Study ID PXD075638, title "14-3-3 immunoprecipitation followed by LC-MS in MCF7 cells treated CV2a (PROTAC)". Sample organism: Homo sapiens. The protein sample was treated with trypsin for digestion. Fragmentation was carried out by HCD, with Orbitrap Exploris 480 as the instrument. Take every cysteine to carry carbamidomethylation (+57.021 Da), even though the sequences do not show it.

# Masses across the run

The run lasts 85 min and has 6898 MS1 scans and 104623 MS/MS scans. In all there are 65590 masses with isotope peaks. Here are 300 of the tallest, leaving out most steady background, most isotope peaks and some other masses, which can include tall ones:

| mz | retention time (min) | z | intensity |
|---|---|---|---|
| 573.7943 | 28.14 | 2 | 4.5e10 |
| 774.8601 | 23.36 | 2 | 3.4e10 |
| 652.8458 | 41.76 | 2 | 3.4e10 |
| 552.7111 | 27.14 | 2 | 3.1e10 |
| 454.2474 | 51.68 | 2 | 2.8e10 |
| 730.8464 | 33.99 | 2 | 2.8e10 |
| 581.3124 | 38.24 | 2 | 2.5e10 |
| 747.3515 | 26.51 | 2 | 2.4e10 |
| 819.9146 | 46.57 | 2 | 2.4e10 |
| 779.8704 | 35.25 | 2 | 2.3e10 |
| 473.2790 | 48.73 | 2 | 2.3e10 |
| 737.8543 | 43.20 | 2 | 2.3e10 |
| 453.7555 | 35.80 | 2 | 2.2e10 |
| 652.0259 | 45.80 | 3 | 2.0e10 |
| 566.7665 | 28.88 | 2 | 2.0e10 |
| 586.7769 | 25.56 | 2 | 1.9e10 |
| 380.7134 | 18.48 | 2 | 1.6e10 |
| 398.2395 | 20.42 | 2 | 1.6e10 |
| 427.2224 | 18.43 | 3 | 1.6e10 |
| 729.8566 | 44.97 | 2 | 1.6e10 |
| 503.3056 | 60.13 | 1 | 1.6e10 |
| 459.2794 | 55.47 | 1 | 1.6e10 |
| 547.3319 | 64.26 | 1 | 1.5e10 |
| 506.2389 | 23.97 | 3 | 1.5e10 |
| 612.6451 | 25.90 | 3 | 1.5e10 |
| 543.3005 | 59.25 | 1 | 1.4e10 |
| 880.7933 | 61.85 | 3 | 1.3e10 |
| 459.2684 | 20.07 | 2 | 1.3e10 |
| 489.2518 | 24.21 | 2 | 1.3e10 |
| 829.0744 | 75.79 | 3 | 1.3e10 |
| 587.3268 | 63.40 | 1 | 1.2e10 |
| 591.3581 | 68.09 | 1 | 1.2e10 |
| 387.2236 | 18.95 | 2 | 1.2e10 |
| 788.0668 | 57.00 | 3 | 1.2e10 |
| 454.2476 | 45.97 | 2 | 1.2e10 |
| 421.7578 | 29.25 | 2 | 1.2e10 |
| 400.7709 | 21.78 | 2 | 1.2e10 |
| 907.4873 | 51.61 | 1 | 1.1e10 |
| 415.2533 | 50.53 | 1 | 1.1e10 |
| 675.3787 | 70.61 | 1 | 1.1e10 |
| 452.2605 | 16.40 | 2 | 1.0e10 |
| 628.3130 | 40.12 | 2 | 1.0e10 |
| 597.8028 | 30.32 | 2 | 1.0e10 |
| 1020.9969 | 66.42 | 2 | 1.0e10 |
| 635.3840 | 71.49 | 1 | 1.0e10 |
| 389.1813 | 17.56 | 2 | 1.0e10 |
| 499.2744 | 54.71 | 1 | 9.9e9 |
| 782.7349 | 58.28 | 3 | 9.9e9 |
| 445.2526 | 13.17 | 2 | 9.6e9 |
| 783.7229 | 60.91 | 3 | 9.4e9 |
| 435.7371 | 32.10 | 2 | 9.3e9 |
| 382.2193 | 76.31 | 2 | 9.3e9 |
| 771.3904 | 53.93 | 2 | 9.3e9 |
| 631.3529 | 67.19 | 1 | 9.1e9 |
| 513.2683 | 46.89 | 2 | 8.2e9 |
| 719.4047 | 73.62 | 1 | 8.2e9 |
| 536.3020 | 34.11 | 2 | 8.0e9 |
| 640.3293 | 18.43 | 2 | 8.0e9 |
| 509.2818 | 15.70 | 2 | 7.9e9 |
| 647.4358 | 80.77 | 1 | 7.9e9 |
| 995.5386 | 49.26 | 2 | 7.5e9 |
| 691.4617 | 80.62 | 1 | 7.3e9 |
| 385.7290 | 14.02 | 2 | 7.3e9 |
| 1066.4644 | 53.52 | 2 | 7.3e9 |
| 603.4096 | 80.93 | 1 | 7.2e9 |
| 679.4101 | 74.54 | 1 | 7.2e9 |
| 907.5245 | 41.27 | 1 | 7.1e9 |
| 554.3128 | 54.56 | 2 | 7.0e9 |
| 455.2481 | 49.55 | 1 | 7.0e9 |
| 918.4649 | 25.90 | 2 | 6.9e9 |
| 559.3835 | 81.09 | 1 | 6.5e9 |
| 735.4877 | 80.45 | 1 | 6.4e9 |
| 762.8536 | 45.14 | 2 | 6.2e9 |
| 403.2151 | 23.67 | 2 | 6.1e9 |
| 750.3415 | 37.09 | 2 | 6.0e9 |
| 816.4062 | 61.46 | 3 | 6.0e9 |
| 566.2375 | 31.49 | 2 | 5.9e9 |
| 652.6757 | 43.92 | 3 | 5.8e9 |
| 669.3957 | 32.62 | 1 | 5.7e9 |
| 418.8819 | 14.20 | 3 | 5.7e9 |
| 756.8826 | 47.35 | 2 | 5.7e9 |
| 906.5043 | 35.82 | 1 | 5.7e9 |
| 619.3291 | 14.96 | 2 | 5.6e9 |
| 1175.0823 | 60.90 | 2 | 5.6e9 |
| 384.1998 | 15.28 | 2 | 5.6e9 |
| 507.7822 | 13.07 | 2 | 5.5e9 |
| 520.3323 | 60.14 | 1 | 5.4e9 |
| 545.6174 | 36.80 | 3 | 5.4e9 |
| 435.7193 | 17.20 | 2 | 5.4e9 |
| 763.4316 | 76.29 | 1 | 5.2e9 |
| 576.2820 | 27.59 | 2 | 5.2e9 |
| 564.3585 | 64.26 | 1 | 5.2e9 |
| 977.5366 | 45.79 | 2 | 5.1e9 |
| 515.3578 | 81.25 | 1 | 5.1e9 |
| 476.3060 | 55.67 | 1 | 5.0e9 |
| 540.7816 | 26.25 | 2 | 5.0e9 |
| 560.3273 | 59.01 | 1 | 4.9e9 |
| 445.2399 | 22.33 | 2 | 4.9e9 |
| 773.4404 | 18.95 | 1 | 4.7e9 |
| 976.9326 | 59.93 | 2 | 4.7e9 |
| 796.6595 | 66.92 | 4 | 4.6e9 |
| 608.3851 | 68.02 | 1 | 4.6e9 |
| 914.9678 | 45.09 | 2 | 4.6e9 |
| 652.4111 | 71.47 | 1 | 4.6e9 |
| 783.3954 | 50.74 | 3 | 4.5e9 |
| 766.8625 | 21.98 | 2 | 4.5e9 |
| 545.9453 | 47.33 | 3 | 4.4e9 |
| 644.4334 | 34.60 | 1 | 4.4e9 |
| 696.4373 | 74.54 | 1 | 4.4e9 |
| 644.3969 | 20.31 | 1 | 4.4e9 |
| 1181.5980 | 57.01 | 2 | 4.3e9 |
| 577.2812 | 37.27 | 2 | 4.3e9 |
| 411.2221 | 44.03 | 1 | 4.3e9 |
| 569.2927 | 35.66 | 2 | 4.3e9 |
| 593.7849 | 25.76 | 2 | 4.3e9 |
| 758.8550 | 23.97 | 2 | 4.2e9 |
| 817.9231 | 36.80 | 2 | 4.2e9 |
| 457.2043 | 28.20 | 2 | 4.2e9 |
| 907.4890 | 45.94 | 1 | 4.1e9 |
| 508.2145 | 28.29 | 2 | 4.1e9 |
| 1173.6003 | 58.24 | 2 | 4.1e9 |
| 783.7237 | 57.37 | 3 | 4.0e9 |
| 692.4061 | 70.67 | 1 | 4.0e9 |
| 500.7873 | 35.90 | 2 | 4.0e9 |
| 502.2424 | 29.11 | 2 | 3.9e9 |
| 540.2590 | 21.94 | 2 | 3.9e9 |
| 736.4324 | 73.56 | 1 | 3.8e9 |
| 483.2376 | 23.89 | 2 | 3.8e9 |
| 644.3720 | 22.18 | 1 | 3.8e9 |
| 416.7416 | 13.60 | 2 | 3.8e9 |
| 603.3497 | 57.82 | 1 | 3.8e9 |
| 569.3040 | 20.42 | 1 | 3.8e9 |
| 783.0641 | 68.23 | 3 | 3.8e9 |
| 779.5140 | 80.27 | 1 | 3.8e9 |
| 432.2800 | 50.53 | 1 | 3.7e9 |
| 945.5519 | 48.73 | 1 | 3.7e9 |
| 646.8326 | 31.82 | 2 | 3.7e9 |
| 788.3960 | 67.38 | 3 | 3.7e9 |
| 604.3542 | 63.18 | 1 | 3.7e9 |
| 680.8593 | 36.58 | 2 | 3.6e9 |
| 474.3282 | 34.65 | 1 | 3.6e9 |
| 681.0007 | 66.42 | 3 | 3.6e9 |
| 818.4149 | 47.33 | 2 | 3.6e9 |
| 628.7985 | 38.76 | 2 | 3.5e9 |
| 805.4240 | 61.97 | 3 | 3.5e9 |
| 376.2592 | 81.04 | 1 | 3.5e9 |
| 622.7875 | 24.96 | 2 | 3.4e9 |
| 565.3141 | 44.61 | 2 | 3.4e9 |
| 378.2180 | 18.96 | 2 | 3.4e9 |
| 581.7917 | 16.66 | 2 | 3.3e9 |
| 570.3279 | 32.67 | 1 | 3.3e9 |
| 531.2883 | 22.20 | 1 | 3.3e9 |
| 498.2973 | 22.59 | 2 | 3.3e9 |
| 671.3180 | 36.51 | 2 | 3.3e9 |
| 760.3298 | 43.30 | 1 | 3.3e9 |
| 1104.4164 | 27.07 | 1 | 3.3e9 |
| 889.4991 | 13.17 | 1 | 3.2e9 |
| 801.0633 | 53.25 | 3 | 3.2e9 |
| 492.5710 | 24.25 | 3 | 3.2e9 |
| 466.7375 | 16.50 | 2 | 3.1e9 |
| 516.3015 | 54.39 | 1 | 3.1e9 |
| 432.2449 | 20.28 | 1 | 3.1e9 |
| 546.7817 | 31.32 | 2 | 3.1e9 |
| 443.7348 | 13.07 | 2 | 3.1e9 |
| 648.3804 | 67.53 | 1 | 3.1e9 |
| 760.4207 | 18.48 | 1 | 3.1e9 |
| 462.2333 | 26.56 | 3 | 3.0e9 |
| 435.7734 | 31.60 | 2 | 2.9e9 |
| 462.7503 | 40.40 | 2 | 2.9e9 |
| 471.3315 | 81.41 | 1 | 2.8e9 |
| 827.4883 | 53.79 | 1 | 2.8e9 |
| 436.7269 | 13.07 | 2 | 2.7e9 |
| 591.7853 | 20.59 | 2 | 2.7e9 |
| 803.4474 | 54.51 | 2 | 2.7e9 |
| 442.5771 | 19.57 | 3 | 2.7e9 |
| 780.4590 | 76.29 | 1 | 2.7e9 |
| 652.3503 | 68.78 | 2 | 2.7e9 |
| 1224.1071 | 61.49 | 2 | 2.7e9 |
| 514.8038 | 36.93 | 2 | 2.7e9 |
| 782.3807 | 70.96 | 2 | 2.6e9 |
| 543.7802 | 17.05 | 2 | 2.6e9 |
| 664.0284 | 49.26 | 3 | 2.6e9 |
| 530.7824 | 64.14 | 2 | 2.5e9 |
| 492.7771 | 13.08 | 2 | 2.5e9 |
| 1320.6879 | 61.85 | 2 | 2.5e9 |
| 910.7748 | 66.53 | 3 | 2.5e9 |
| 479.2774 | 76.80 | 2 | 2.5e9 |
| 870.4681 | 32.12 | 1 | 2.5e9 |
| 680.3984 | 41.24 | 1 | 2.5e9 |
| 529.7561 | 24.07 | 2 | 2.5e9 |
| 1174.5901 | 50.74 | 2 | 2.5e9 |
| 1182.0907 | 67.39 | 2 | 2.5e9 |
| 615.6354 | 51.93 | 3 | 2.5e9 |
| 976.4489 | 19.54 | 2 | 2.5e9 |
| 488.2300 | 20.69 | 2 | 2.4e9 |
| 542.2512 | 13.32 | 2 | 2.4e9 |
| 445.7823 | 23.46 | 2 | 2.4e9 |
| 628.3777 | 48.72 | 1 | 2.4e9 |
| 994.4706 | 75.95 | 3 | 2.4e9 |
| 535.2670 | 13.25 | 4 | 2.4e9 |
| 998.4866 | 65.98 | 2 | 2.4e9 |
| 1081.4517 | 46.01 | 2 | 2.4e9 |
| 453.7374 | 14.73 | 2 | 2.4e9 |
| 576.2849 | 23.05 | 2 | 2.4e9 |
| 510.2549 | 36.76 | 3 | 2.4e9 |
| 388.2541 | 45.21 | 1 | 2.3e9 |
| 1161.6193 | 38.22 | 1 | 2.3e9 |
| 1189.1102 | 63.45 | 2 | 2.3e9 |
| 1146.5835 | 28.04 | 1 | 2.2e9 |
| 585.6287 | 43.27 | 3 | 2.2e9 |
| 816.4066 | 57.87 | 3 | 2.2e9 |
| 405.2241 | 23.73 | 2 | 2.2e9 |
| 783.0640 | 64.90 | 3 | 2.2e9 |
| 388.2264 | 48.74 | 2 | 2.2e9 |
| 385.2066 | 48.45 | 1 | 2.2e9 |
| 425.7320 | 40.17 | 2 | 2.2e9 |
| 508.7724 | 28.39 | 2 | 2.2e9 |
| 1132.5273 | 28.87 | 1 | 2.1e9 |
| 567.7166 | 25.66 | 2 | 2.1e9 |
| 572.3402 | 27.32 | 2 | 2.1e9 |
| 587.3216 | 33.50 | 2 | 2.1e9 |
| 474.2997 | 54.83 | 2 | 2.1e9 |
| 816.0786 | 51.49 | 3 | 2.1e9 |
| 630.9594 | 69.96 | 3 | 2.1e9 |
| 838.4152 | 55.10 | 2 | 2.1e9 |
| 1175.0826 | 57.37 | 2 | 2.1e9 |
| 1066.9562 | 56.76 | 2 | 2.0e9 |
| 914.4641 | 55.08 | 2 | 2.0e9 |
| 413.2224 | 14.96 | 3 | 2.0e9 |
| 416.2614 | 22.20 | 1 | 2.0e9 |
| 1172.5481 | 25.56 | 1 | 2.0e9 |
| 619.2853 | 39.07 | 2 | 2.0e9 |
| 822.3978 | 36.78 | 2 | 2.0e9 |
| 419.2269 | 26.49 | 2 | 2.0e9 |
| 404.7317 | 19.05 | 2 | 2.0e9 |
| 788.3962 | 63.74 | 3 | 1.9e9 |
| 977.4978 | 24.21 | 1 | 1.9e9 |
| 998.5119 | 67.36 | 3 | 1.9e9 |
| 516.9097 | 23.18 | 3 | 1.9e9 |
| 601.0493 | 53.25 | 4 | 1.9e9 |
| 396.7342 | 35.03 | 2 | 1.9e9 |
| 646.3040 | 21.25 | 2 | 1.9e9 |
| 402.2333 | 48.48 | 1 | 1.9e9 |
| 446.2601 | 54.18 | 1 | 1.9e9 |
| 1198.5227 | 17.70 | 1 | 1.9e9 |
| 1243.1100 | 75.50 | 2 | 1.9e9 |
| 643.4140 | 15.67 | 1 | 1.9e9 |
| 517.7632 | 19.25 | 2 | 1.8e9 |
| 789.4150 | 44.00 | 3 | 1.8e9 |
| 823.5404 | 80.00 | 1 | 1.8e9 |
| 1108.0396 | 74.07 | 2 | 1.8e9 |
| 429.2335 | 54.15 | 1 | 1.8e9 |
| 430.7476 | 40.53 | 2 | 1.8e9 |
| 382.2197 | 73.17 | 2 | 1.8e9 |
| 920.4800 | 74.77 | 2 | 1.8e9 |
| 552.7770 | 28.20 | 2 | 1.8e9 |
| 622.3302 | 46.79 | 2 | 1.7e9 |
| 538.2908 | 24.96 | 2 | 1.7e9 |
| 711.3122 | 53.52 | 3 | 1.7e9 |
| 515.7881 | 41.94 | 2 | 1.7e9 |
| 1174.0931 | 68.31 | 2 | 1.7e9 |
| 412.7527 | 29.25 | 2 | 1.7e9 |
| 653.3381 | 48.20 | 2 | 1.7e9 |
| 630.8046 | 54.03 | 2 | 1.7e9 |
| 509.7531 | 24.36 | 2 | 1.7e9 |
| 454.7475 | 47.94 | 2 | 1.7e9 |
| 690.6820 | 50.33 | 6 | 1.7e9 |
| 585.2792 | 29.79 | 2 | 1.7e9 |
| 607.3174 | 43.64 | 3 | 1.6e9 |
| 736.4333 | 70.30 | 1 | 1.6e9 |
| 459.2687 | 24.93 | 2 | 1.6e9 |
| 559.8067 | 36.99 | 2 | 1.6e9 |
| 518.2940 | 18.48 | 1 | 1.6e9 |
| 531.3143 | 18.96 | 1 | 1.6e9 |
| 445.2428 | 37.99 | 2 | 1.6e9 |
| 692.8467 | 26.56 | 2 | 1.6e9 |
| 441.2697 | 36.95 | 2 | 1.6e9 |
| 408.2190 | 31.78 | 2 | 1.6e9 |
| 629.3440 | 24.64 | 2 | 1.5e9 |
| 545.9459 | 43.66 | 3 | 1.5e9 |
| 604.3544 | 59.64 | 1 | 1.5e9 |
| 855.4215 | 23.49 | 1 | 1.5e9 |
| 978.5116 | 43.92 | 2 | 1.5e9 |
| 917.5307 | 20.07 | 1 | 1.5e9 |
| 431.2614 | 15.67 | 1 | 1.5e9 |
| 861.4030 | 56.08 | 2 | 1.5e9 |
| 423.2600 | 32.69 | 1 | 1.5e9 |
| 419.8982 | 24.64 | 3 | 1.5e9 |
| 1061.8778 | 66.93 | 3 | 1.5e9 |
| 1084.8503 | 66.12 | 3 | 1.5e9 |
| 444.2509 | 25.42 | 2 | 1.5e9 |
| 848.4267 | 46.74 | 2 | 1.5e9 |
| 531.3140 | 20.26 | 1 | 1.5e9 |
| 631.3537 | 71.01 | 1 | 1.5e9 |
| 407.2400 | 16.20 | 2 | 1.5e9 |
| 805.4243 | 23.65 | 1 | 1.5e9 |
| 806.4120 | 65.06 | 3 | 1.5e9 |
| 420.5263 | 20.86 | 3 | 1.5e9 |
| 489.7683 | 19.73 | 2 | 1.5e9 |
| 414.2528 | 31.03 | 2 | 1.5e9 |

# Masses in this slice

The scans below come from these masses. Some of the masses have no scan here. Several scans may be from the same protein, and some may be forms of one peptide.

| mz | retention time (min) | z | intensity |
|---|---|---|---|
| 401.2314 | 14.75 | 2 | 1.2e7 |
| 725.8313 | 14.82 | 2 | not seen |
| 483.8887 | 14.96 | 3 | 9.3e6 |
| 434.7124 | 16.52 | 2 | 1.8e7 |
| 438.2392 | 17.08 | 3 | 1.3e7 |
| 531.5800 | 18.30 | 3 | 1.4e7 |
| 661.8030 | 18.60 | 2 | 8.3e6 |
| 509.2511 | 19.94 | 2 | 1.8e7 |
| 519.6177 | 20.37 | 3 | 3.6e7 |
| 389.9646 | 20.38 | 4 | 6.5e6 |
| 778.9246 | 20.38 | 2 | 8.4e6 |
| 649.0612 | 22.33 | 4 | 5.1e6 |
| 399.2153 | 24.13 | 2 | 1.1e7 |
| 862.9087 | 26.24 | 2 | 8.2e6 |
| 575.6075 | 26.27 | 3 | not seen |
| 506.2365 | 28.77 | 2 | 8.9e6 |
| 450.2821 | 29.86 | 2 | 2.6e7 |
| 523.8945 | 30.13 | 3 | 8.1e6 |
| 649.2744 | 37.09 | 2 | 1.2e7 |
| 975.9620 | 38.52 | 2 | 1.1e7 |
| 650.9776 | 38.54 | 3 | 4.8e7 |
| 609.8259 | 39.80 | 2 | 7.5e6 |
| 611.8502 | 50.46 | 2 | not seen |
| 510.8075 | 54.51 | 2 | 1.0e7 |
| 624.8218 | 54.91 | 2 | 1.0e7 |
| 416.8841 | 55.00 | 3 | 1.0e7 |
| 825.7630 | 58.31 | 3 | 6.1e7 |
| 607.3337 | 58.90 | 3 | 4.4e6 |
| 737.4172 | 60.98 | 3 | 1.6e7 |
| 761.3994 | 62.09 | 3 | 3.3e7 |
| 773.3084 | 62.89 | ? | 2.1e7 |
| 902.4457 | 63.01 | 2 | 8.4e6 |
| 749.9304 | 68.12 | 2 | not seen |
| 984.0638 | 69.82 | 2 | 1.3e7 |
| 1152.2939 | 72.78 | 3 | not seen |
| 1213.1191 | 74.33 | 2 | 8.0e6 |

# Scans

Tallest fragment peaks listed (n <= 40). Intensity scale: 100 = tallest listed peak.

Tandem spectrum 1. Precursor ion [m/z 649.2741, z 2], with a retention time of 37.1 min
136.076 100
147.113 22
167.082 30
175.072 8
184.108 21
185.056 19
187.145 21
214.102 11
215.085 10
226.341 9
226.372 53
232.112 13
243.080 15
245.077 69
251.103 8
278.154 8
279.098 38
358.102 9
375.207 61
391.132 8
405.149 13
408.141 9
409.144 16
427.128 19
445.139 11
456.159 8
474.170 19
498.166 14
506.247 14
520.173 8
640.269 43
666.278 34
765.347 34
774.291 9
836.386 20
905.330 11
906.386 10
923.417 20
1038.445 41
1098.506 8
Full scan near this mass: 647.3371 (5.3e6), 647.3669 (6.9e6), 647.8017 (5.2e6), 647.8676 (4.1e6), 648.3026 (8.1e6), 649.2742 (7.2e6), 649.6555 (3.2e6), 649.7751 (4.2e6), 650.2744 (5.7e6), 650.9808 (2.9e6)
Candidates:
1) QMDSAVCMPMK (confidence 0.99)
Source protein: Beta/gamma crystallin domain-containing protein 1 (CRYBG1, Q9Y4K1)
Ions assigned: 375.207 [y3+] | 640.269 [p-H2O++] | 1038.445 [y9+] | 765.347 [y6+] | 666.278 [y5+] | 147.113 [y1+] | 923.417 [y8+] | 836.386 [y7+] | 243.080 [b2-NH3+] | 506.247 [y4+] | 232.112 [a2+] | 905.330 [b8-H2O+] | 445.139 [b4-NH3+] | 906.386 [y8-NH3+] | 774.291 [b7-H2O+] | 520.173 [internal-CMPM] | 278.154 [y2+]

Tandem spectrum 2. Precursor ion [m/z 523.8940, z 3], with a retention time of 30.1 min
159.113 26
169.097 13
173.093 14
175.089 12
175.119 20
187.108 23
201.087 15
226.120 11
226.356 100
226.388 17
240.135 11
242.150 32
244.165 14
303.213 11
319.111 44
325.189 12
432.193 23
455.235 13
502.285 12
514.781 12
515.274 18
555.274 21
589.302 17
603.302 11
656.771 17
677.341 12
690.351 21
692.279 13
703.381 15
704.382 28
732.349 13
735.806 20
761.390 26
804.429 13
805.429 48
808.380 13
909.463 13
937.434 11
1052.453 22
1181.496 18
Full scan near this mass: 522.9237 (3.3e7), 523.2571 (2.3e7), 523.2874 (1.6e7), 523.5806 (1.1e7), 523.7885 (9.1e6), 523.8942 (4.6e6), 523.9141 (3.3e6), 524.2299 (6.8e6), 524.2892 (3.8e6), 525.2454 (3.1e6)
Candidates:
1) VSAMEDEMNEMKR (confidence 0.99)
Source protein: LINE-1 retrotransposable element ORF1 protein (L1RE1, Q9UN81)
Ions assigned: 159.113 [a2+] | 187.108 [b2+] | 1052.453 [y8+] | 175.119 [y1+] | 735.806 [y12++] | 1181.496 [y9+] | 656.771 [y10++] | 808.380 [y6+] | 169.097 [b2-H2O+] | 677.341 [y5+] | 937.434 [y7+] | 303.213 [y2+] | 240.135 [b3-H2O+]

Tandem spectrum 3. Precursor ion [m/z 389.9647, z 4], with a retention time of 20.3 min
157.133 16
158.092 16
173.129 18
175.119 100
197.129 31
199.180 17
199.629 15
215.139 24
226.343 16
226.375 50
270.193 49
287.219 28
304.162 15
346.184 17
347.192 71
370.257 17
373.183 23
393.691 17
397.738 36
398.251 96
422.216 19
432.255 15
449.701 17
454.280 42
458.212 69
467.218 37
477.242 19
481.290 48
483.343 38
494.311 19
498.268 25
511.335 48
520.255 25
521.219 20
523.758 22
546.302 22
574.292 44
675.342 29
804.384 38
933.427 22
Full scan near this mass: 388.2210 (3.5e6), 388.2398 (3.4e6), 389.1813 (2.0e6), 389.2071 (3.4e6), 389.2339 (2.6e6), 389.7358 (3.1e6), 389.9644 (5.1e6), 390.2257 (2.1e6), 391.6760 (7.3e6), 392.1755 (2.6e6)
Candidates:
1) RLQLLEEENKER (confidence 0.99)
Source protein: Mitochondrial fission factor (MFF, Q9GZY8)
Ions assigned: 175.119 [y1+] | 398.251 [b3+] | 458.212 [y7-H2O++] | 270.193 [b2+] | 511.335 [b4+] | 804.384 [y6+] | 483.343 [a4+] | 467.218 [y7++] | 675.342 [y5+] | 933.427 [y7+] | 546.302 [y4+] | 523.758 [y8++] | 494.311 [b4-NH3+] | 393.691 [y6-H2O++] | 370.257 [a3+] | 158.092 [y1-NH3+] | 199.629 [b3++] | 304.162 [y2+] | 432.255 [y3+]

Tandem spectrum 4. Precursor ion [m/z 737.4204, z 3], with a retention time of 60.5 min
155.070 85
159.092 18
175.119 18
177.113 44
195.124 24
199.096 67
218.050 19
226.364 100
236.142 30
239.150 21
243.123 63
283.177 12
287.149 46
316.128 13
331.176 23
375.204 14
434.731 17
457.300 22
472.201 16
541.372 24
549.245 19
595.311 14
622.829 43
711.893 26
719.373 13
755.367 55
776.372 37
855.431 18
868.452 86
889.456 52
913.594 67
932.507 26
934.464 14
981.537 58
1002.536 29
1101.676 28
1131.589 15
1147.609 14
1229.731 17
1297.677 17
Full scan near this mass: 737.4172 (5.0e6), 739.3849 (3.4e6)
Candidates:
1) SRPADLDLIQSTPFKPLALK (confidence 0.90)
Source protein: Mitochondrial fission factor (MFF, Q9GZY8)
Ions assigned: 868.452 [b8+] | 913.594 [y8+] | 981.537 [b9+] | 755.367 [b7+] | 1101.676 [y10+] | 541.372 [y5+] | 457.300 [y8++] | 1297.677 [b12+] | 1229.731 [y11+] | 434.731 [b8++]

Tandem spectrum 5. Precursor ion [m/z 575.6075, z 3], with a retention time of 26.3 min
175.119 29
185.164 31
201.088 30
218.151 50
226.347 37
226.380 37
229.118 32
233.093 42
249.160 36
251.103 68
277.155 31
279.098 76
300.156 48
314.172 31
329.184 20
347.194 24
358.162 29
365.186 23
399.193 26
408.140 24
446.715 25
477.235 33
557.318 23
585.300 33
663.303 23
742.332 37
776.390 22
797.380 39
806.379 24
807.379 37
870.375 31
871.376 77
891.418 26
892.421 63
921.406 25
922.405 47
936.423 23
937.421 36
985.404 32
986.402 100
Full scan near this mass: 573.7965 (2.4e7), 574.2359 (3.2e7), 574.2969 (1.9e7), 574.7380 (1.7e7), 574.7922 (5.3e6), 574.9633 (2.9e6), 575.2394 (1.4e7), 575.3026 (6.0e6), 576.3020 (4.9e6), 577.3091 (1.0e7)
Candidates:
1) LEAAEAAGGASPDSPPER (confidence 0.90)
Source protein: Voltage-dependent calcium channel beta subunit-associated regulatory protein (CBARP, Q8N350)
Ions assigned: 797.380 [y7+] | 585.300 [y5+] | 314.172 [b3+] | 175.119 [y1+] | 399.193 [y7++]

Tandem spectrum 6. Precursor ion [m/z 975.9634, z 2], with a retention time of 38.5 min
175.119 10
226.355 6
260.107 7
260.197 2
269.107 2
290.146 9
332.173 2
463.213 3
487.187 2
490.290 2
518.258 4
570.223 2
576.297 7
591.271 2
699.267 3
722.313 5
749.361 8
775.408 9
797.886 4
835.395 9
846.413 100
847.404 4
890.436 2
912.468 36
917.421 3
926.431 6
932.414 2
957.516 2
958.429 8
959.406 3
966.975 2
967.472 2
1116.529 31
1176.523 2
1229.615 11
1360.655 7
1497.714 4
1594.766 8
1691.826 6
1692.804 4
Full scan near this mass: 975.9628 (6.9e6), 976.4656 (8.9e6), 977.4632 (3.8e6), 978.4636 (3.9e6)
Candidates:
1) VCPPHMLPEDGANLSSAR (confidence 0.99)
Source protein: Mitochondrial fission factor (MFF, Q9GZY8)
Ions assigned: 846.413 [y16++] | 1116.529 [y11+] | 1229.615 [y12+] | 175.119 [y1+] | 835.395 [b7+] | 775.408 [y8+] | 749.361 [y14++] | 1594.766 [y15+] | 1360.655 [y13+] | 576.297 [internal-PPHML] | 260.107 [b2+] | 926.431 [y17++] | 1691.826 [y16+] | 722.313 [b6+] | 797.886 [y15++] | 1497.714 [y14+] | 917.421 [y17-H2O++] | 463.213 [internal-PPHM] | 890.436 [y9+] | 591.271 [b5+] | 1176.523 [b10+] | 332.173 [internal-PPH] | 269.107 [internal-HM]

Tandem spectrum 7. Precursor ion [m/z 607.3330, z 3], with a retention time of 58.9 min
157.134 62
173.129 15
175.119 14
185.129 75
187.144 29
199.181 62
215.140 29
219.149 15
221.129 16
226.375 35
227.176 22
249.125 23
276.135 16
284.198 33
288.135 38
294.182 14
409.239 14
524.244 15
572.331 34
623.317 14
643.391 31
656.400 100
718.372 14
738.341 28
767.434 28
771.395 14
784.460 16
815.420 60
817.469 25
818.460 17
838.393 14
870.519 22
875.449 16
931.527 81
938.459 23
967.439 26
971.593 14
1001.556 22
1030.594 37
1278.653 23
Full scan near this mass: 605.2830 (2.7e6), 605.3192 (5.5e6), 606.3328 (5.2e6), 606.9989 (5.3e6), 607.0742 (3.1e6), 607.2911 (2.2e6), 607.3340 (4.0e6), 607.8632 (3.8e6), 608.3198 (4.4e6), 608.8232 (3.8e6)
Candidates: none found

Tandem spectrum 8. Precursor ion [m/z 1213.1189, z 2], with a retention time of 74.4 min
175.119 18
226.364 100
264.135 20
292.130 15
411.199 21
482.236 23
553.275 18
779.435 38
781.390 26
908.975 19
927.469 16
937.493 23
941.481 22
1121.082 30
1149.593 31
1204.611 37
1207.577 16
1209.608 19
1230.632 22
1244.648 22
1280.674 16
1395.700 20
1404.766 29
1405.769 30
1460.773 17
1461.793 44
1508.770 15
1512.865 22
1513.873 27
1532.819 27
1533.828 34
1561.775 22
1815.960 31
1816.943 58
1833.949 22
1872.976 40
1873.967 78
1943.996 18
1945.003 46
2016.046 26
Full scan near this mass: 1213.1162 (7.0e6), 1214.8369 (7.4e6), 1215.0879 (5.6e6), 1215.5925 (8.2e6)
Candidates:
1) AGGPGAAAGPGEAGPGSGAGTVLQ(+0.98)FLTR (confidence 0.80)
Source protein: Voltage-dependent calcium channel beta subunit-associated regulatory protein (CBARP, Q8N350), if the peptide is right
Ions assigned: 1873.967 [y20+ isotope] | 1461.793 [y15+] | 1872.976 [y20+] | 1204.611 [p-NH3++] | 1533.828 [y16+ isotope] | 1815.960 [y19+] | 1405.769 [y14+ isotope] | 1404.766 [y14+] | 1532.819 [y16+] | 482.236 [b7+] | 411.199 [b6+] | 553.275 [b8+] | 1943.996 [y21+] | 175.119 [y1+]

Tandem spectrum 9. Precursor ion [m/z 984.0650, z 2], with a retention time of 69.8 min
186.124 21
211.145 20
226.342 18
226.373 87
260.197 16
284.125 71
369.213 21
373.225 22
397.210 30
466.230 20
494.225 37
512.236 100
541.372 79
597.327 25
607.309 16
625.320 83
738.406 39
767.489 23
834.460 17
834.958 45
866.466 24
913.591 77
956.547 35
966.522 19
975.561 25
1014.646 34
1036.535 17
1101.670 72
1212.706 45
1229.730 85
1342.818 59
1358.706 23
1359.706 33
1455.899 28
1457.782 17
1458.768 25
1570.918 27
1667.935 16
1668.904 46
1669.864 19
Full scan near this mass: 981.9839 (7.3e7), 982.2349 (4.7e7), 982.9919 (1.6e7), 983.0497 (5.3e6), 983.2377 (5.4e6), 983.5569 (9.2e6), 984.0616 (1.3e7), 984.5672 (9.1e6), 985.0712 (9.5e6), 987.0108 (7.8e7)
Against scan 4, this peptide measures about 243.12 Da lighter. Shared peaks include scan 4's y5+, y8+, y10+ and y11+. Moved by the same mass: scan 4's b7+ to 512.236 (b5+ here), b8+ to 625.320 (b6+ here), b9+ to 738.406 (b7+ here).
Candidates:
1) PADLDLIQSTPFKPLALK (confidence 0.99)
Source protein: Mitochondrial fission factor (MFF, Q9GZY8)
Ions assigned: 512.236 [b5+] | 1229.730 [y11+] | 625.320 [b6+] | 541.372 [y5+] | 913.591 [y8+] | 1101.670 [y10+] | 284.125 [b3+] | 1342.818 [y12+] | 1212.706 [y11-NH3+] | 738.406 [b7+] | 494.225 [b5-H2O+] | 1014.646 [y9+] | 397.210 [b4+] | 1455.899 [y13+] | 1570.918 [y14+] | 597.327 [a6+] | 975.561 [p-NH3++] | 866.466 [b8+] | 373.225 [internal-PFK] | 369.213 [a4+] | 211.145 [internal-PL] | 1036.535 [b10-H2O+] | 260.197 [y2+] | 607.309 [b6-H2O+]

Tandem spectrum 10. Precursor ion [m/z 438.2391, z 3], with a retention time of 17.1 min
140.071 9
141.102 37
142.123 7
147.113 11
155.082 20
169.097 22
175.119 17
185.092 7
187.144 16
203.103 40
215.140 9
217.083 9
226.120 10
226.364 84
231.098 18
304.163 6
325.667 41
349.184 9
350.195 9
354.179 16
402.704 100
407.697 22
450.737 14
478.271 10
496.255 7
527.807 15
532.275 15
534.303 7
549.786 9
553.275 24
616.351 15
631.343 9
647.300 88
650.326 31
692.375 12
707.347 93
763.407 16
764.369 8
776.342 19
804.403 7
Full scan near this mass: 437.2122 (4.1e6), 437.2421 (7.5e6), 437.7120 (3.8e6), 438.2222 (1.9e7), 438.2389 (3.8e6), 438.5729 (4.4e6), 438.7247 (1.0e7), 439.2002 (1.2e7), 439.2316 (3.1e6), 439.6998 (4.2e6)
Candidates:
1) LTPTHAASPVYR (confidence 0.90)
Source protein: Sorting nexin-33 (SNX33, Q8WV41)
Ions assigned: 175.119 [y1+] | 763.407 [y7+] | 187.144 [a2+] | 450.737 [y8++] | 692.375 [b7+] | 215.140 [b2+] | 549.786 [y10++] | 534.303 [y4+]

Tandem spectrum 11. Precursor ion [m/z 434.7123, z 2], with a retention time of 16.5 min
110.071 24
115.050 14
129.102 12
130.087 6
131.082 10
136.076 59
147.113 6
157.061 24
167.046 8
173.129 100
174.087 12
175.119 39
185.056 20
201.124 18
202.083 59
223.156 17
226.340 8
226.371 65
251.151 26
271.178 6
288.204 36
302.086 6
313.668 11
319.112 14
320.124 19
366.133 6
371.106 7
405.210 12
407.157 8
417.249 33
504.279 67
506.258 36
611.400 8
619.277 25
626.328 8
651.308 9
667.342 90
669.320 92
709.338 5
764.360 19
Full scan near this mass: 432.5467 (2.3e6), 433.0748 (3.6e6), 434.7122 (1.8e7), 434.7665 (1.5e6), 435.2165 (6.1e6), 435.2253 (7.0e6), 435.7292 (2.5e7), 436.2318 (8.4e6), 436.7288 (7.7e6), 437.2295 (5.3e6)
Candidates:
1) SNYSELR (confidence 0.99)
Source protein: LINE-1 retrotransposable element ORF1 protein (L1RE1, Q9UN81)
Ions assigned: 667.342 [y5+] | 504.279 [y4+] | 136.076 [immonium Y] | 202.083 [b2+] | 175.119 [y1+] | 288.204 [y2+] | 417.249 [y3+] | 185.056 [b2-NH3+] | 764.360 [y6-NH3+] | 174.087 [a2+] | 271.178 [y2-NH3+]

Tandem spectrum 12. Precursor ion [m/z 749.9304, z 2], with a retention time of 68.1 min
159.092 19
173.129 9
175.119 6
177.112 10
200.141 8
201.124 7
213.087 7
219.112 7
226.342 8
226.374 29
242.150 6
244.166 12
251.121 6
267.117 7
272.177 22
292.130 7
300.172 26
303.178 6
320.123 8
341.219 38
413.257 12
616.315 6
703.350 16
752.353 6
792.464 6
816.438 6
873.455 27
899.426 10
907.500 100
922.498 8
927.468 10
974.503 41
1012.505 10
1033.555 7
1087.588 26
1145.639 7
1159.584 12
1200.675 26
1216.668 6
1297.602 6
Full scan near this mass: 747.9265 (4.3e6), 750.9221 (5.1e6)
Candidates: unassigned
Some peaks fit a peptide that may have been co-isolated: WLLLTGISAQQNR, 2+, precursor 750.42. Ions: 175.119 [y1+] | 300.172 [b2+] | 413.257 [b3+] | 616.315 [y5+] | 703.350 [y6+] | 816.438 [y7+] | 873.455 [y8+] | 974.503 [y9+] | 1087.588 [y10+] | 1200.675 [y11+]

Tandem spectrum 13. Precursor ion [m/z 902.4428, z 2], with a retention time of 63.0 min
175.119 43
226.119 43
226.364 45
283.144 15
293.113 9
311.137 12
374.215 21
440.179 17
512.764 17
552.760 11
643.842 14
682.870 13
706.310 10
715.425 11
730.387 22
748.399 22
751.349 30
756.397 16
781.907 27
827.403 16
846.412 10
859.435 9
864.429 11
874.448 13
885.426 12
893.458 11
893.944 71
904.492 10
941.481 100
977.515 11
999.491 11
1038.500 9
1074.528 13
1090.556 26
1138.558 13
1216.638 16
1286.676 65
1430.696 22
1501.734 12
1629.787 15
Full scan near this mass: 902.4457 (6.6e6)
Candidates:
1) EYPQPVGEGVPSLEFR (confidence 0.65)
Source protein: SH3 and multiple ankyrin repeat domains protein 2 (SHANK2, Q9UPX8), if the peptide is right
Ions assigned: 893.944 [p-NH3++] | 1286.676 [y12+] | 175.119 [y1+] | 1090.556 [y10+] | 748.399 [y6+] | 730.387 [y6-H2O+] | 756.397 [y14++] | 1629.787 [b15+] | 643.842 [y12++] | 904.492 [y8+] | 1038.500 [b10-H2O+] | 293.113 [b2+]

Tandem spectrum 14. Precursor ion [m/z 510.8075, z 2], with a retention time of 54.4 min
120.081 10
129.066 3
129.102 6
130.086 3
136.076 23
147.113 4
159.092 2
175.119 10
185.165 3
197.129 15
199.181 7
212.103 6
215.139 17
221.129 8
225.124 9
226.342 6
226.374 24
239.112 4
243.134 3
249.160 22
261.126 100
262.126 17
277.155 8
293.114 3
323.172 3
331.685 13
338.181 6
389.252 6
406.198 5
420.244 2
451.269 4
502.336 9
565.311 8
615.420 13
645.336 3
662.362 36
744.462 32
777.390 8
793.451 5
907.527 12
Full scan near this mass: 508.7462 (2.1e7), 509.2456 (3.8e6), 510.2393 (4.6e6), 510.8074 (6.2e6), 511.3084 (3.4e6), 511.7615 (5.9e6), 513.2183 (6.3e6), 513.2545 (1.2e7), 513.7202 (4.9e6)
Candidates:
1) LYELIITR (confidence 0.99)
Source protein: Calpain-1 catalytic subunit (CAPN1, P07384)
Ions assigned: 744.462 [y6+] | 136.076 [immonium Y] | 249.160 [a2+] | 615.420 [y5+] | 907.527 [y7+] | 175.119 [y1+] | 502.336 [y4+] | 277.155 [b2+] | 389.252 [y3+] | 406.198 [b3+]

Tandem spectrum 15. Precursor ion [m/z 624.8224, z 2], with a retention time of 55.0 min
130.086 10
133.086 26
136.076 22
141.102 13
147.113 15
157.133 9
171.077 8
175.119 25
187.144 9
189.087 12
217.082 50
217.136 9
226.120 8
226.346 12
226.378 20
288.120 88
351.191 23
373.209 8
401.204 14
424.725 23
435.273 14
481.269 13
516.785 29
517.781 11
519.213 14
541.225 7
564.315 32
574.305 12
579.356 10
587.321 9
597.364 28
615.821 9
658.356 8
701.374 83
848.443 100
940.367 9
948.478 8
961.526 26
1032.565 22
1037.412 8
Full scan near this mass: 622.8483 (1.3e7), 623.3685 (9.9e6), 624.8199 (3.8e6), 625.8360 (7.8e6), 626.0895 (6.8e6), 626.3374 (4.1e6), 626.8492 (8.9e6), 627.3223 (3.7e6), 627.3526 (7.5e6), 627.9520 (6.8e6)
Candidates:
1) TDALFHEFLR (confidence 0.99)
Source protein: Voltage-dependent calcium channel beta subunit-associated regulatory protein (CBARP, Q8N350)
Ions assigned: 848.443 [y6+] | 288.120 [b3+] | 701.374 [y5+] | 217.082 [b2+] | 564.315 [y4+] | 516.785 [y8++] | 961.526 [y7+] | 175.119 [y1+] | 351.191 [y5++] | 424.725 [y6++] | 1032.565 [y8+] | 401.204 [b4+] | 435.273 [y3+] | 481.269 [y7++] | 189.087 [a2+] | 574.305 [y9++] | 615.821 [p-H2O++] | 373.209 [a4+]

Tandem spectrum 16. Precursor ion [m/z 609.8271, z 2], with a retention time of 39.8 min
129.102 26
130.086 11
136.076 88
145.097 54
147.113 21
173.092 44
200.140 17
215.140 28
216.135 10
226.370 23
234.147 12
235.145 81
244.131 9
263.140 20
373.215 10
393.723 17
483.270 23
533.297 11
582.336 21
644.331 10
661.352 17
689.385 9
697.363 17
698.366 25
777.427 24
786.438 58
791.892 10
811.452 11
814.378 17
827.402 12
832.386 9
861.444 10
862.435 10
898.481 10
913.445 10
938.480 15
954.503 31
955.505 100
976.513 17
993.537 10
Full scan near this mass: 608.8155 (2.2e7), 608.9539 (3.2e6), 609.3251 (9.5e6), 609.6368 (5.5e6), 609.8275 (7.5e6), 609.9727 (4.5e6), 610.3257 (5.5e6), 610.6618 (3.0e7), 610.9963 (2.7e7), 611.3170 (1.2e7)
Candidates:
1) ELAQGFLANQK (confidence 0.80)
Source protein: RB1-inducible coiled-coil protein 1 (RB1CC1, Q8TDY2), if the peptide is right
Ions assigned: 215.140 [a2+] | 129.102 [y1-H2O+] | 777.427 [y7+] | 147.113 [y1+] | 976.513 [y9+] | 130.086 [y1-NH3+]

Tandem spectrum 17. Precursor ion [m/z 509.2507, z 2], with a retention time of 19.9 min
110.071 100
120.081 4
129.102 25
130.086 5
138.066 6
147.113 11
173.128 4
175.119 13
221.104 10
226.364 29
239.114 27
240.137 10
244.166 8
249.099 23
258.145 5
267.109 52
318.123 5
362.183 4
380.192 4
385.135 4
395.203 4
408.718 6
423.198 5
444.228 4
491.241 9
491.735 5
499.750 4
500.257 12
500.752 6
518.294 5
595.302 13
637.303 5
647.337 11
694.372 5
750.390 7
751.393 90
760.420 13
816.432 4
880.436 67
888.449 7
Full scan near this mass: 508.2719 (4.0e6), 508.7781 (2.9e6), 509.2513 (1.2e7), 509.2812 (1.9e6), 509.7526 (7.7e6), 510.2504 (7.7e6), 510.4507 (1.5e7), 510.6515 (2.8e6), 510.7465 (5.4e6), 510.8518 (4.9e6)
Candidates:
1) HEGVFICR (confidence 0.99)
Source protein: rRNA 2'-O-methyltransferase fibrillarin (FBL, P22087)
Ions assigned: 110.071 [immonium H] | 751.393 [y6+] | 880.436 [y7+] | 267.109 [b2+] | 239.114 [a2+] | 249.099 [b2-H2O+] | 595.302 [y4+] | 175.119 [y1+] | 318.123 [y2-NH3+] | 694.372 [y5+] | 423.198 [b4+] | 120.081 [immonium F] | 395.203 [a4+]

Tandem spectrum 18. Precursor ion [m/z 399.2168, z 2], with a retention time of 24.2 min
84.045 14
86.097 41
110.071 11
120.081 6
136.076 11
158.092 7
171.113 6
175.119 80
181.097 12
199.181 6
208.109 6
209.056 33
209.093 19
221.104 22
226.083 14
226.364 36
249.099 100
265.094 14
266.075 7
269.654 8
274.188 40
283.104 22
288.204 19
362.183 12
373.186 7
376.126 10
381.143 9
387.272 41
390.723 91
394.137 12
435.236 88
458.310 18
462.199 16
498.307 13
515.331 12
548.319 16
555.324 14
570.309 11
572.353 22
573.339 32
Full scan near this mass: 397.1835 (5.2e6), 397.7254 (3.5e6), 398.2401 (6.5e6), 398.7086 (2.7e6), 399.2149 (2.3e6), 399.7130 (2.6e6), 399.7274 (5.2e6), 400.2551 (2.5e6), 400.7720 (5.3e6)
Candidates:
1) (-17.03)-QNGQLVR (confidence 0.99)
Source protein: Mitochondrial fission factor (MFF, Q9GZY8)
Ions assigned: 175.119 [y1+] | 86.097 [immonium L/I] | 387.272 [y3+] | 274.188 [y2+] | 209.056 [b2-NH3+] | 283.104 [b3+] | 572.353 [y5+] | 555.324 [y5-NH3+] | 84.045 [a1+] | 226.083 [b2+] | 265.094 [b3-H2O+] | 498.307 [y4-NH3+] | 394.137 [b4-NH3+] | 515.331 [y4+] | 266.075 [b3-NH3+] | 158.092 [y1-NH3+]

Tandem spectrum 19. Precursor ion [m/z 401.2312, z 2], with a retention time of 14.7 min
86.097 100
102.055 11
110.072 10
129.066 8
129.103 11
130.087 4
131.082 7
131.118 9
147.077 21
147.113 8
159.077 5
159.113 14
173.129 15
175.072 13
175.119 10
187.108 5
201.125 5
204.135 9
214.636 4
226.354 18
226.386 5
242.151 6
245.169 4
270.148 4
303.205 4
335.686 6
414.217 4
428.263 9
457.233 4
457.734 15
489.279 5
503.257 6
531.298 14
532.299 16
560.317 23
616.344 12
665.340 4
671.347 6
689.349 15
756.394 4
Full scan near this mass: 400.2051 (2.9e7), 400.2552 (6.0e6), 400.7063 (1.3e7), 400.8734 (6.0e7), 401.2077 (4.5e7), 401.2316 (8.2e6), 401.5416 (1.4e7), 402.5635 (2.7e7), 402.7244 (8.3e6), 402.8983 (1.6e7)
Candidates:
1) LQALSNR (confidence 0.70)
Source protein: ARF GTPase-activating protein GIT1 (GIT1, Q9Y2X7), if the peptide is right
Ions assigned: 86.097 [immonium L/I] | 560.317 [y5+] | 175.119 [y1+] | 242.151 [b2+] | 335.686 [y6-H2O++] | 671.347 [y6-NH3+] | 489.279 [y4+]

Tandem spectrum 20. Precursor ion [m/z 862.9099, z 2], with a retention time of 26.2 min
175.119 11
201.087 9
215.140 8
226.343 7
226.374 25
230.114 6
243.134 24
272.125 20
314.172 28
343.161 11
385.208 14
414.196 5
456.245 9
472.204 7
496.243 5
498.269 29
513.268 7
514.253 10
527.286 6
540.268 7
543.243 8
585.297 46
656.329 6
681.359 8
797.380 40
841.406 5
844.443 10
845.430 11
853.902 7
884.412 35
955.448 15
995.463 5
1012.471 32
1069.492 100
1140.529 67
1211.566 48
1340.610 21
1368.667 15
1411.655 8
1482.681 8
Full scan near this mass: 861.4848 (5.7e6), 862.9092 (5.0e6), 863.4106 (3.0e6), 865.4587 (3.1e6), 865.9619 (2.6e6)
Same neutral mass as scan 5, in a different charge state and at about the same time. Shared peaks include scan 5's b3+, y1+ and y7+.
Candidates:
1) LEAAEAAGGASPDSPPER (confidence 0.99)
Source protein: Voltage-dependent calcium channel beta subunit-associated regulatory protein (CBARP, Q8N350)
Ions assigned: 1069.492 [y11+] | 1140.529 [b13+] | 1211.566 [y13+] | 797.380 [y7+] | 884.412 [y8+] | 1012.471 [y10+] | 498.269 [y4+] | 314.172 [b3+] | 243.134 [b2+] | 1340.610 [y14+] | 272.125 [internal-EAA] | 955.448 [y9+] | 385.208 [b4+] | 175.119 [y1+] | 343.161 [internal-AAEA] | 514.253 [b5+] | 201.087 [internal-EA] | 1411.655 [y15+] | 215.140 [a2+] | 1482.681 [y16+] | 853.902 [p-H2O++] | 656.329 [b7+] | 496.243 [b5-H2O+] | 841.406 [b10+]

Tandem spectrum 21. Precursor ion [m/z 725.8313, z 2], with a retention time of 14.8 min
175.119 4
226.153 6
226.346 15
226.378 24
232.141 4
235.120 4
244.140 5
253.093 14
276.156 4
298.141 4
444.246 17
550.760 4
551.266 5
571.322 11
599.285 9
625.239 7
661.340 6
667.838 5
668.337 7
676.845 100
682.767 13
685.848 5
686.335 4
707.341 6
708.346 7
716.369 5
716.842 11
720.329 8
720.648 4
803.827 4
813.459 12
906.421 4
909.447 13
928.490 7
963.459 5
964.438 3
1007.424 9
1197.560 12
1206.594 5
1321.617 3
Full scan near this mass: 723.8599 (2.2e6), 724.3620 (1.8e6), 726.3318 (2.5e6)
Candidates:
1) HDPHFDDTPAAAR isolated at M+1 (confidence 0.80)
Source protein: Voltage-dependent calcium channel beta subunit-associated regulatory protein (CBARP, Q8N350), if the peptide is right
Ions assigned: 253.093 [b2+] | 1197.560 [y11+] | 599.285 [y11++] | 551.266 [y10++ isotope] | 963.459 [y9+] | 550.760 [y10++] | 175.119 [y1+]

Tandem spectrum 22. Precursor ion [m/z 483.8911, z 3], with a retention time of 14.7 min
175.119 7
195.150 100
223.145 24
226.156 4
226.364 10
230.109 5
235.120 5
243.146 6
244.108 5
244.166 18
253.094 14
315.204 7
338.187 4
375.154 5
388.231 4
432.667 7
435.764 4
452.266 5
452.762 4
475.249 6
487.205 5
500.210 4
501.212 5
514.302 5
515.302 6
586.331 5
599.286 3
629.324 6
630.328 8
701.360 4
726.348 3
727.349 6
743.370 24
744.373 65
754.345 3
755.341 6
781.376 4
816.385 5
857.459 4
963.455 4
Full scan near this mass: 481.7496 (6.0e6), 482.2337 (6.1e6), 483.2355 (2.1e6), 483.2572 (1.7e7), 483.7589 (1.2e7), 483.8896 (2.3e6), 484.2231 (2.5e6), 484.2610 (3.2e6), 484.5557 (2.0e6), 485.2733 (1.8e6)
Candidates:
1) HDPHFDDTPAAAR (confidence 0.99)
Source protein: Voltage-dependent calcium channel beta subunit-associated regulatory protein (CBARP, Q8N350)
Ions assigned: 253.094 [b2+] | 432.667 [b7++] | 175.119 [y1+] | 243.146 [y5++] | 816.385 [y8+] | 487.205 [b4+] | 586.331 [y6+] | 244.108 [b4++] | 375.154 [b6++] | 701.360 [y7+] | 963.455 [y9+] | 388.231 [y4+] | 599.286 [y11++]

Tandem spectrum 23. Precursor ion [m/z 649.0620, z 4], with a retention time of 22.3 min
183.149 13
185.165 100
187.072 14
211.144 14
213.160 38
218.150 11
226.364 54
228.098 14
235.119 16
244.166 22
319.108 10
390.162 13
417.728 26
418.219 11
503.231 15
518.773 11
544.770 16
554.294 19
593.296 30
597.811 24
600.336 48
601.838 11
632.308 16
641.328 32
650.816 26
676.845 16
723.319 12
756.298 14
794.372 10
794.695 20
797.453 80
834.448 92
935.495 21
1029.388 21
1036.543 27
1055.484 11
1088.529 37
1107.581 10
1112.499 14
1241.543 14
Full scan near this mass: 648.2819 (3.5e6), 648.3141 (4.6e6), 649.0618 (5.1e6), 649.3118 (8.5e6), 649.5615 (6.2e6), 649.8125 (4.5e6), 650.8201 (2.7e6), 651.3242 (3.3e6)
Candidates:
1) IVTIHECDSGEASSATTPHPATSPK (confidence 0.99)
Source protein: Voltage-dependent calcium channel beta subunit-associated regulatory protein (CBARP, Q8N350)
Ions assigned: 185.165 [a2+] | 834.448 [y8+] | 600.336 [y6+] | 213.160 [b2+] | 641.328 [y13++] | 1036.543 [y10+] | 417.728 [y8++] | 597.811 [y12++] | 244.166 [y2+] | 935.495 [y9+] | 554.294 [y11++] | 676.845 [y14++] | 235.119 [internal-PH] | 1241.543 [b11+] | 1112.499 [b10+] | 187.072 [internal-GE] | 518.773 [y10++] | 1055.484 [b9+] | 1107.581 [y11+]

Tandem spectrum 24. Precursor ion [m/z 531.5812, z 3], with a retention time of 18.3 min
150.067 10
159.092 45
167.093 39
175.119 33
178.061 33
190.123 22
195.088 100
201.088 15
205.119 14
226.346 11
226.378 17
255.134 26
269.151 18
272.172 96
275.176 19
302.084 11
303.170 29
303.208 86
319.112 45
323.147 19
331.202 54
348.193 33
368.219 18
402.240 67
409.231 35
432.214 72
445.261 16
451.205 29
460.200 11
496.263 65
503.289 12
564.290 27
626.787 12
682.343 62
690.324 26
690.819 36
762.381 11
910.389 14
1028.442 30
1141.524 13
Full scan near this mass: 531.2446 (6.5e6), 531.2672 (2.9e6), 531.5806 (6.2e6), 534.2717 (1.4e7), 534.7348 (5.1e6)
Candidates: no peptide assigned

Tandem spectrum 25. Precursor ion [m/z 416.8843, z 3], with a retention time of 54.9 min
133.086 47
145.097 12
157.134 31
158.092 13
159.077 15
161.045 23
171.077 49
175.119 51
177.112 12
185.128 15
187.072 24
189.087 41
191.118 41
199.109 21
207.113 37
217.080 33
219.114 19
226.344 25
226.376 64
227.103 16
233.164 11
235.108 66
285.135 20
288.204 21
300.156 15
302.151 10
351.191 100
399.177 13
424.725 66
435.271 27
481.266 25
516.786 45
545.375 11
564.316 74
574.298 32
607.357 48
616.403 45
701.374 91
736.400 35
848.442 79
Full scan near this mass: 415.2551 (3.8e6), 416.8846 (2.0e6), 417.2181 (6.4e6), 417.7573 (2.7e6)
The same neutral mass as scan 15, at another charge and at about the same time. The peaks in common include that scan's y4+, y5+, y5++, y6+, y6++, y7++, y8++ and y9++.
Candidates:
1) TDALFHEFLR (confidence 0.99)
Source protein: Voltage-dependent calcium channel beta subunit-associated regulatory protein (CBARP, Q8N350)
Ions assigned: 351.191 [y5++] | 701.374 [y5+] | 848.442 [y6+] | 564.316 [y4+] | 424.725 [y6++] | 175.119 [y1+] | 516.786 [y8++] | 189.087 [a2+] | 217.080 [b2+] | 574.298 [y9++] | 157.134 [internal-AL-CO] | 435.271 [y3+] | 481.266 [y7++] | 187.072 [internal-DA] | 288.204 [y2+] | 285.135 [internal-FH] | 300.156 [internal-DAL] | 185.128 [internal-AL] | 159.077 [internal-DA-CO] | 158.092 [y1-NH3+]

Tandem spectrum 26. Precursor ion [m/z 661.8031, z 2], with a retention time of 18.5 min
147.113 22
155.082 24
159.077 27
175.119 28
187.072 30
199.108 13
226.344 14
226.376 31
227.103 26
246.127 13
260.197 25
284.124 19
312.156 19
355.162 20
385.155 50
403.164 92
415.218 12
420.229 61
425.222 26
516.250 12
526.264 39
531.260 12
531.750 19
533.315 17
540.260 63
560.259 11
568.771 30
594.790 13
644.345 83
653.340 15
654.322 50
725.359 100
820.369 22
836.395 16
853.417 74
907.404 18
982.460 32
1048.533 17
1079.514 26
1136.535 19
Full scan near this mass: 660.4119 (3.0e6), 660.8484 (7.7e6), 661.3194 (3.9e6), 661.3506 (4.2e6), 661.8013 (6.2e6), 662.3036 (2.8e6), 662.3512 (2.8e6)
Candidates:
1) DAGPEQAQTSYR (confidence 0.99)
Source protein: Voltage-dependent calcium channel beta subunit-associated regulatory protein (CBARP, Q8N350)
Ions assigned: 725.359 [y6+] | 853.417 [y7+] | 540.260 [y9++] | 654.322 [y5+] | 526.264 [y4+] | 982.460 [y8+] | 568.771 [y10++] | 187.072 [b2+] | 175.119 [y1+] | 159.077 [a2+] | 1079.514 [y9+] | 227.103 [internal-PE] | 155.082 [internal-GP] | 355.162 [internal-PEQ] | 284.124 [internal-GPE] | 1136.535 [y10+] | 531.750 [y9-NH3++] | 836.395 [y7-NH3+] | 199.108 [internal-PE-CO] | 531.260 [y9-H2O++] | 560.259 [y10-NH3++]

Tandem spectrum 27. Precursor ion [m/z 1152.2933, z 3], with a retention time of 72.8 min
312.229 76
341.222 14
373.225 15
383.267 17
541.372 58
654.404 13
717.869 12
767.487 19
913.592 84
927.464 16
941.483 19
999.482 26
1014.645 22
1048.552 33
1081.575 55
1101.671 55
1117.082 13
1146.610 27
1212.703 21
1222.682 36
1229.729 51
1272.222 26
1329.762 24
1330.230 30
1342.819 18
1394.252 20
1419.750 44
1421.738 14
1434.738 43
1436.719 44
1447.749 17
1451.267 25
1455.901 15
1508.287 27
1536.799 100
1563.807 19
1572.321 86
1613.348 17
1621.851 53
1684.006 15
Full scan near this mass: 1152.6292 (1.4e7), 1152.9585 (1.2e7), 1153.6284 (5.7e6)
Relative to scan 4, the neutral mass is about 1244.62 Da heavier. The peaks in common include scan 4's y5+, y8+, y10+ and y11+.
Candidates:
1) IVVAGNNEDVSFSRPADLDLIQSTPFKPLALK (confidence 0.99)
Source protein: Mitochondrial fission factor (MFF, Q9GZY8)
Ions assigned: 1536.799 [y28++] | 1572.321 [y29++] | 913.592 [y8+] | 312.229 [b3+] | 541.372 [y5+] | 1081.575 [y30+++] | 1101.671 [y10+] | 1621.851 [y30++] | 1229.729 [y11+] | 1222.682 [y22++] | 1048.552 [y29+++] | 1146.610 [p-NH3+++] | 1508.287 [y27++] | 1272.222 [y23++] | 1451.267 [y26++] | 1014.645 [y9+] | 1212.703 [y11-NH3+] | 1394.252 [y25++] | 1563.807 [y29-NH3++] | 1342.819 [y12+] | 383.267 [b4+] | 1613.348 [y30-NH3++] | 1455.901 [y13+] | 373.225 [internal-PFK] | 1684.006 [y15+]

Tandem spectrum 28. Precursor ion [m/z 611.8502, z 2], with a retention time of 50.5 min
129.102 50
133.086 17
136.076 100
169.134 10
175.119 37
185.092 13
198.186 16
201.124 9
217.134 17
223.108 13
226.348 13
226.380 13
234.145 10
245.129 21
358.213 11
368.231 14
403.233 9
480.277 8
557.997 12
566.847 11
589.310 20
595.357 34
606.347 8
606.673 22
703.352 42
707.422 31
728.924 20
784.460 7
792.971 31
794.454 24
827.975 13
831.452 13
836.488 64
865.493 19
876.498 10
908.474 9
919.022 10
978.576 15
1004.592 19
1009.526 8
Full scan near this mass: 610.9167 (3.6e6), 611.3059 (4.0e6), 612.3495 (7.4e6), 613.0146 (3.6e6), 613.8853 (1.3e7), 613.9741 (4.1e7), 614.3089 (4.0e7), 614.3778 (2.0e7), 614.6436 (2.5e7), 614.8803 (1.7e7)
Candidates:
1) PFLASPPPALGR (confidence 0.85)
Source protein: Voltage-dependent calcium channel beta subunit-associated regulatory protein (CBARP, Q8N350)
Ions assigned: 175.119 [y1+] | 707.422 [y7+] | 794.454 [y8+] | 245.129 [b2+] | 865.493 [y9+] | 217.134 [a2+] | 978.576 [y10+] | 358.213 [b3+]

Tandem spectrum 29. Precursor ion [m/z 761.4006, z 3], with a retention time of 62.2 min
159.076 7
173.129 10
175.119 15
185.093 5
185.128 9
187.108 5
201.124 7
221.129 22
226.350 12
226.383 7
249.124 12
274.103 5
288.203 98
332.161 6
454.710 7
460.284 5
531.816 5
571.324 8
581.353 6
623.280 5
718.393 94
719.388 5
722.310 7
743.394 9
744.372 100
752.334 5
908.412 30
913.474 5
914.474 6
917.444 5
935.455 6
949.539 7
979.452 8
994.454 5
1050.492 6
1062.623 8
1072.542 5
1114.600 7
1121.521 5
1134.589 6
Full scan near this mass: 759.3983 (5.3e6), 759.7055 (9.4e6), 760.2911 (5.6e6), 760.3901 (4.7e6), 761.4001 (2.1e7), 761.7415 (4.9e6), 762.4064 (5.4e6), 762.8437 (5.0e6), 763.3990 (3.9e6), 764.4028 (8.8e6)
Candidates:
1) LAEPVVATPALVAAAPTSPDHSPA (confidence 0.90)
Source protein: Voltage-dependent calcium channel beta subunit-associated regulatory protein (CBARP, Q8N350)
Ions assigned: 908.412 [y9+] | 185.128 [b2+] | 1062.623 [b11+] | 979.452 [y10+] | 454.710 [y9++] | 949.539 [b10+] | 1050.492 [y11+] | 187.108 [y2+] | 1121.521 [y12+] | 623.280 [y6+]

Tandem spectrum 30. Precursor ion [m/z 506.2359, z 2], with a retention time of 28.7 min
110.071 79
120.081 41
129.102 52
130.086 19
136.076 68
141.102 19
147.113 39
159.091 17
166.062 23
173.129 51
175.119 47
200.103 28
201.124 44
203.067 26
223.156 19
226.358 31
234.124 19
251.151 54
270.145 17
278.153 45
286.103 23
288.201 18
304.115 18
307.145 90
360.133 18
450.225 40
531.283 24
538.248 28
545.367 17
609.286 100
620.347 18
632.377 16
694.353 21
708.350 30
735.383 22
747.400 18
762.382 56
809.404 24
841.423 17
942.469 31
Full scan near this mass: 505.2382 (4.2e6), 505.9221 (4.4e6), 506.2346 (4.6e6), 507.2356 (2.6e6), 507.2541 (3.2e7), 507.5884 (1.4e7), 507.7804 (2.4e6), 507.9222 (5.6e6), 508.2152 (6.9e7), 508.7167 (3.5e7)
Candidates:
1) SDTVATMMR (confidence 0.99)
Source protein: SH3 and multiple ankyrin repeat domains protein 2 (SHANK2, Q9UPX8)
Ions assigned: 609.286 [y5+] | 175.119 [y1+] | 708.350 [y6+] | 538.248 [y4+] | 203.067 [b2+] | 809.404 [y7+] | 286.103 [b3-H2O+] | 304.115 [b3+]

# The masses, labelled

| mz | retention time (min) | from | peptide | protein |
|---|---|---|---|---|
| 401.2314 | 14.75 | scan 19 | LQALSNR (uncertain) | GIT1, if the peptide is right |
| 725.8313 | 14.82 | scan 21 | HDPHFDDTPAAAR isolated at M+1 (uncertain) | CBARP, if the peptide is right |
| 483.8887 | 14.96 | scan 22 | HDPHFDDTPAAAR | CBARP |
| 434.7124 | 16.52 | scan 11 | SNYSELR | L1RE1 |
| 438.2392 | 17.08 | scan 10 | LTPTHAASPVYR | SNX33 |
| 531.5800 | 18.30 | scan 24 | not assigned | - |
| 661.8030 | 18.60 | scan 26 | DAGPEQAQTSYR | CBARP |
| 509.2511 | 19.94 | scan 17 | HEGVFICR | FBL |
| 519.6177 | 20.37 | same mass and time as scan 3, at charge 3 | RLQLLEEENKER | MFF |
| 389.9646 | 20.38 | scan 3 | RLQLLEEENKER | MFF |
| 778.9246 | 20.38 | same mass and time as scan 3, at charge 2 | RLQLLEEENKER | MFF |
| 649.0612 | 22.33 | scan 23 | IVTIHECDSGEASSATTPHPATSPK | CBARP |
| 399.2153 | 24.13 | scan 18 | (-17.03)-QNGQLVR | MFF |
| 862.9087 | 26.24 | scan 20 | LEAAEAAGGASPDSPPER | CBARP |
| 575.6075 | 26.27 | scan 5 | LEAAEAAGGASPDSPPER | CBARP |
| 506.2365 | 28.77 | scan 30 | SDTVATMMR | SHANK2 |
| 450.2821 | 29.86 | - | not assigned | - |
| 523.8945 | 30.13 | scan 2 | VSAMEDEMNEMKR | L1RE1 |
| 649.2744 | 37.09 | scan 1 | QMDSAVCMPMK | CRYBG1 |
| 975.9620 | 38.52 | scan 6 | VCPPHMLPEDGANLSSAR | MFF |
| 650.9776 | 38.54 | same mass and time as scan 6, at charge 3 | VCPPHMLPEDGANLSSAR | MFF |
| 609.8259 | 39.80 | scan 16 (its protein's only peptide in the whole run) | ELAQGFLANQK (uncertain) | RB1CC1, if the peptide is right (rests on one peptide) |
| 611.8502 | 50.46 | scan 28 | PFLASPPPALGR | CBARP |
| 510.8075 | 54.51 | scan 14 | LYELIITR | CAPN1 |
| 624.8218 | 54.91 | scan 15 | TDALFHEFLR | CBARP |
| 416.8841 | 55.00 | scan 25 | TDALFHEFLR | CBARP |
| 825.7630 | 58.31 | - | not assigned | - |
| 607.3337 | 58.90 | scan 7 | not assigned | - |
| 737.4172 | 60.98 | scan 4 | SRPADLDLIQSTPFKPLALK | MFF |
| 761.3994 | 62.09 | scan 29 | LAEPVVATPALVAAAPTSPDHSPA | CBARP |
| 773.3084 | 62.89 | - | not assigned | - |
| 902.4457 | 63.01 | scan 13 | EYPQPVGEGVPSLEFR (uncertain) | SHANK2, if the peptide is right |
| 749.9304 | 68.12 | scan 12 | not assigned | - |
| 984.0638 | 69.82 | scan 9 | PADLDLIQSTPFKPLALK | MFF |
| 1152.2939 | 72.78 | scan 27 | IVVAGNNEDVSFSRPADLDLIQSTPFKPLALK | MFF |
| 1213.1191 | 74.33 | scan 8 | AGGPGAAAGPGEAGPGSGAGTVLQ(+0.98)FLTR (uncertain) | CBARP, if the peptide is right |

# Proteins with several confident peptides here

- Scans 2 and 11: 2 peptides of LINE-1 retrotransposable element ORF1 protein (L1RE1, Q9UN81). These scans cover residues 50-56 and 118-130 of its 338 residues.
- Scans 3, 4, 6, 9, 18 and 27: 6 peptides of Mitochondrial fission factor (MFF, Q9GZY8). These scans cover residues 83-114, 163-169, 208-225 and 306-317 of its 342 residues.
- Scans 5, 15, 20, 22, 23, 25, 26, 28 and 29: 7 peptides of Voltage-dependent calcium channel beta subunit-associated regulatory protein (CBARP, Q8N350). These scans cover residues 178-202, 374-403, 424-435, 546-568 and 682-705 of its 705 residues. Scans 8 and 21 may belong here too.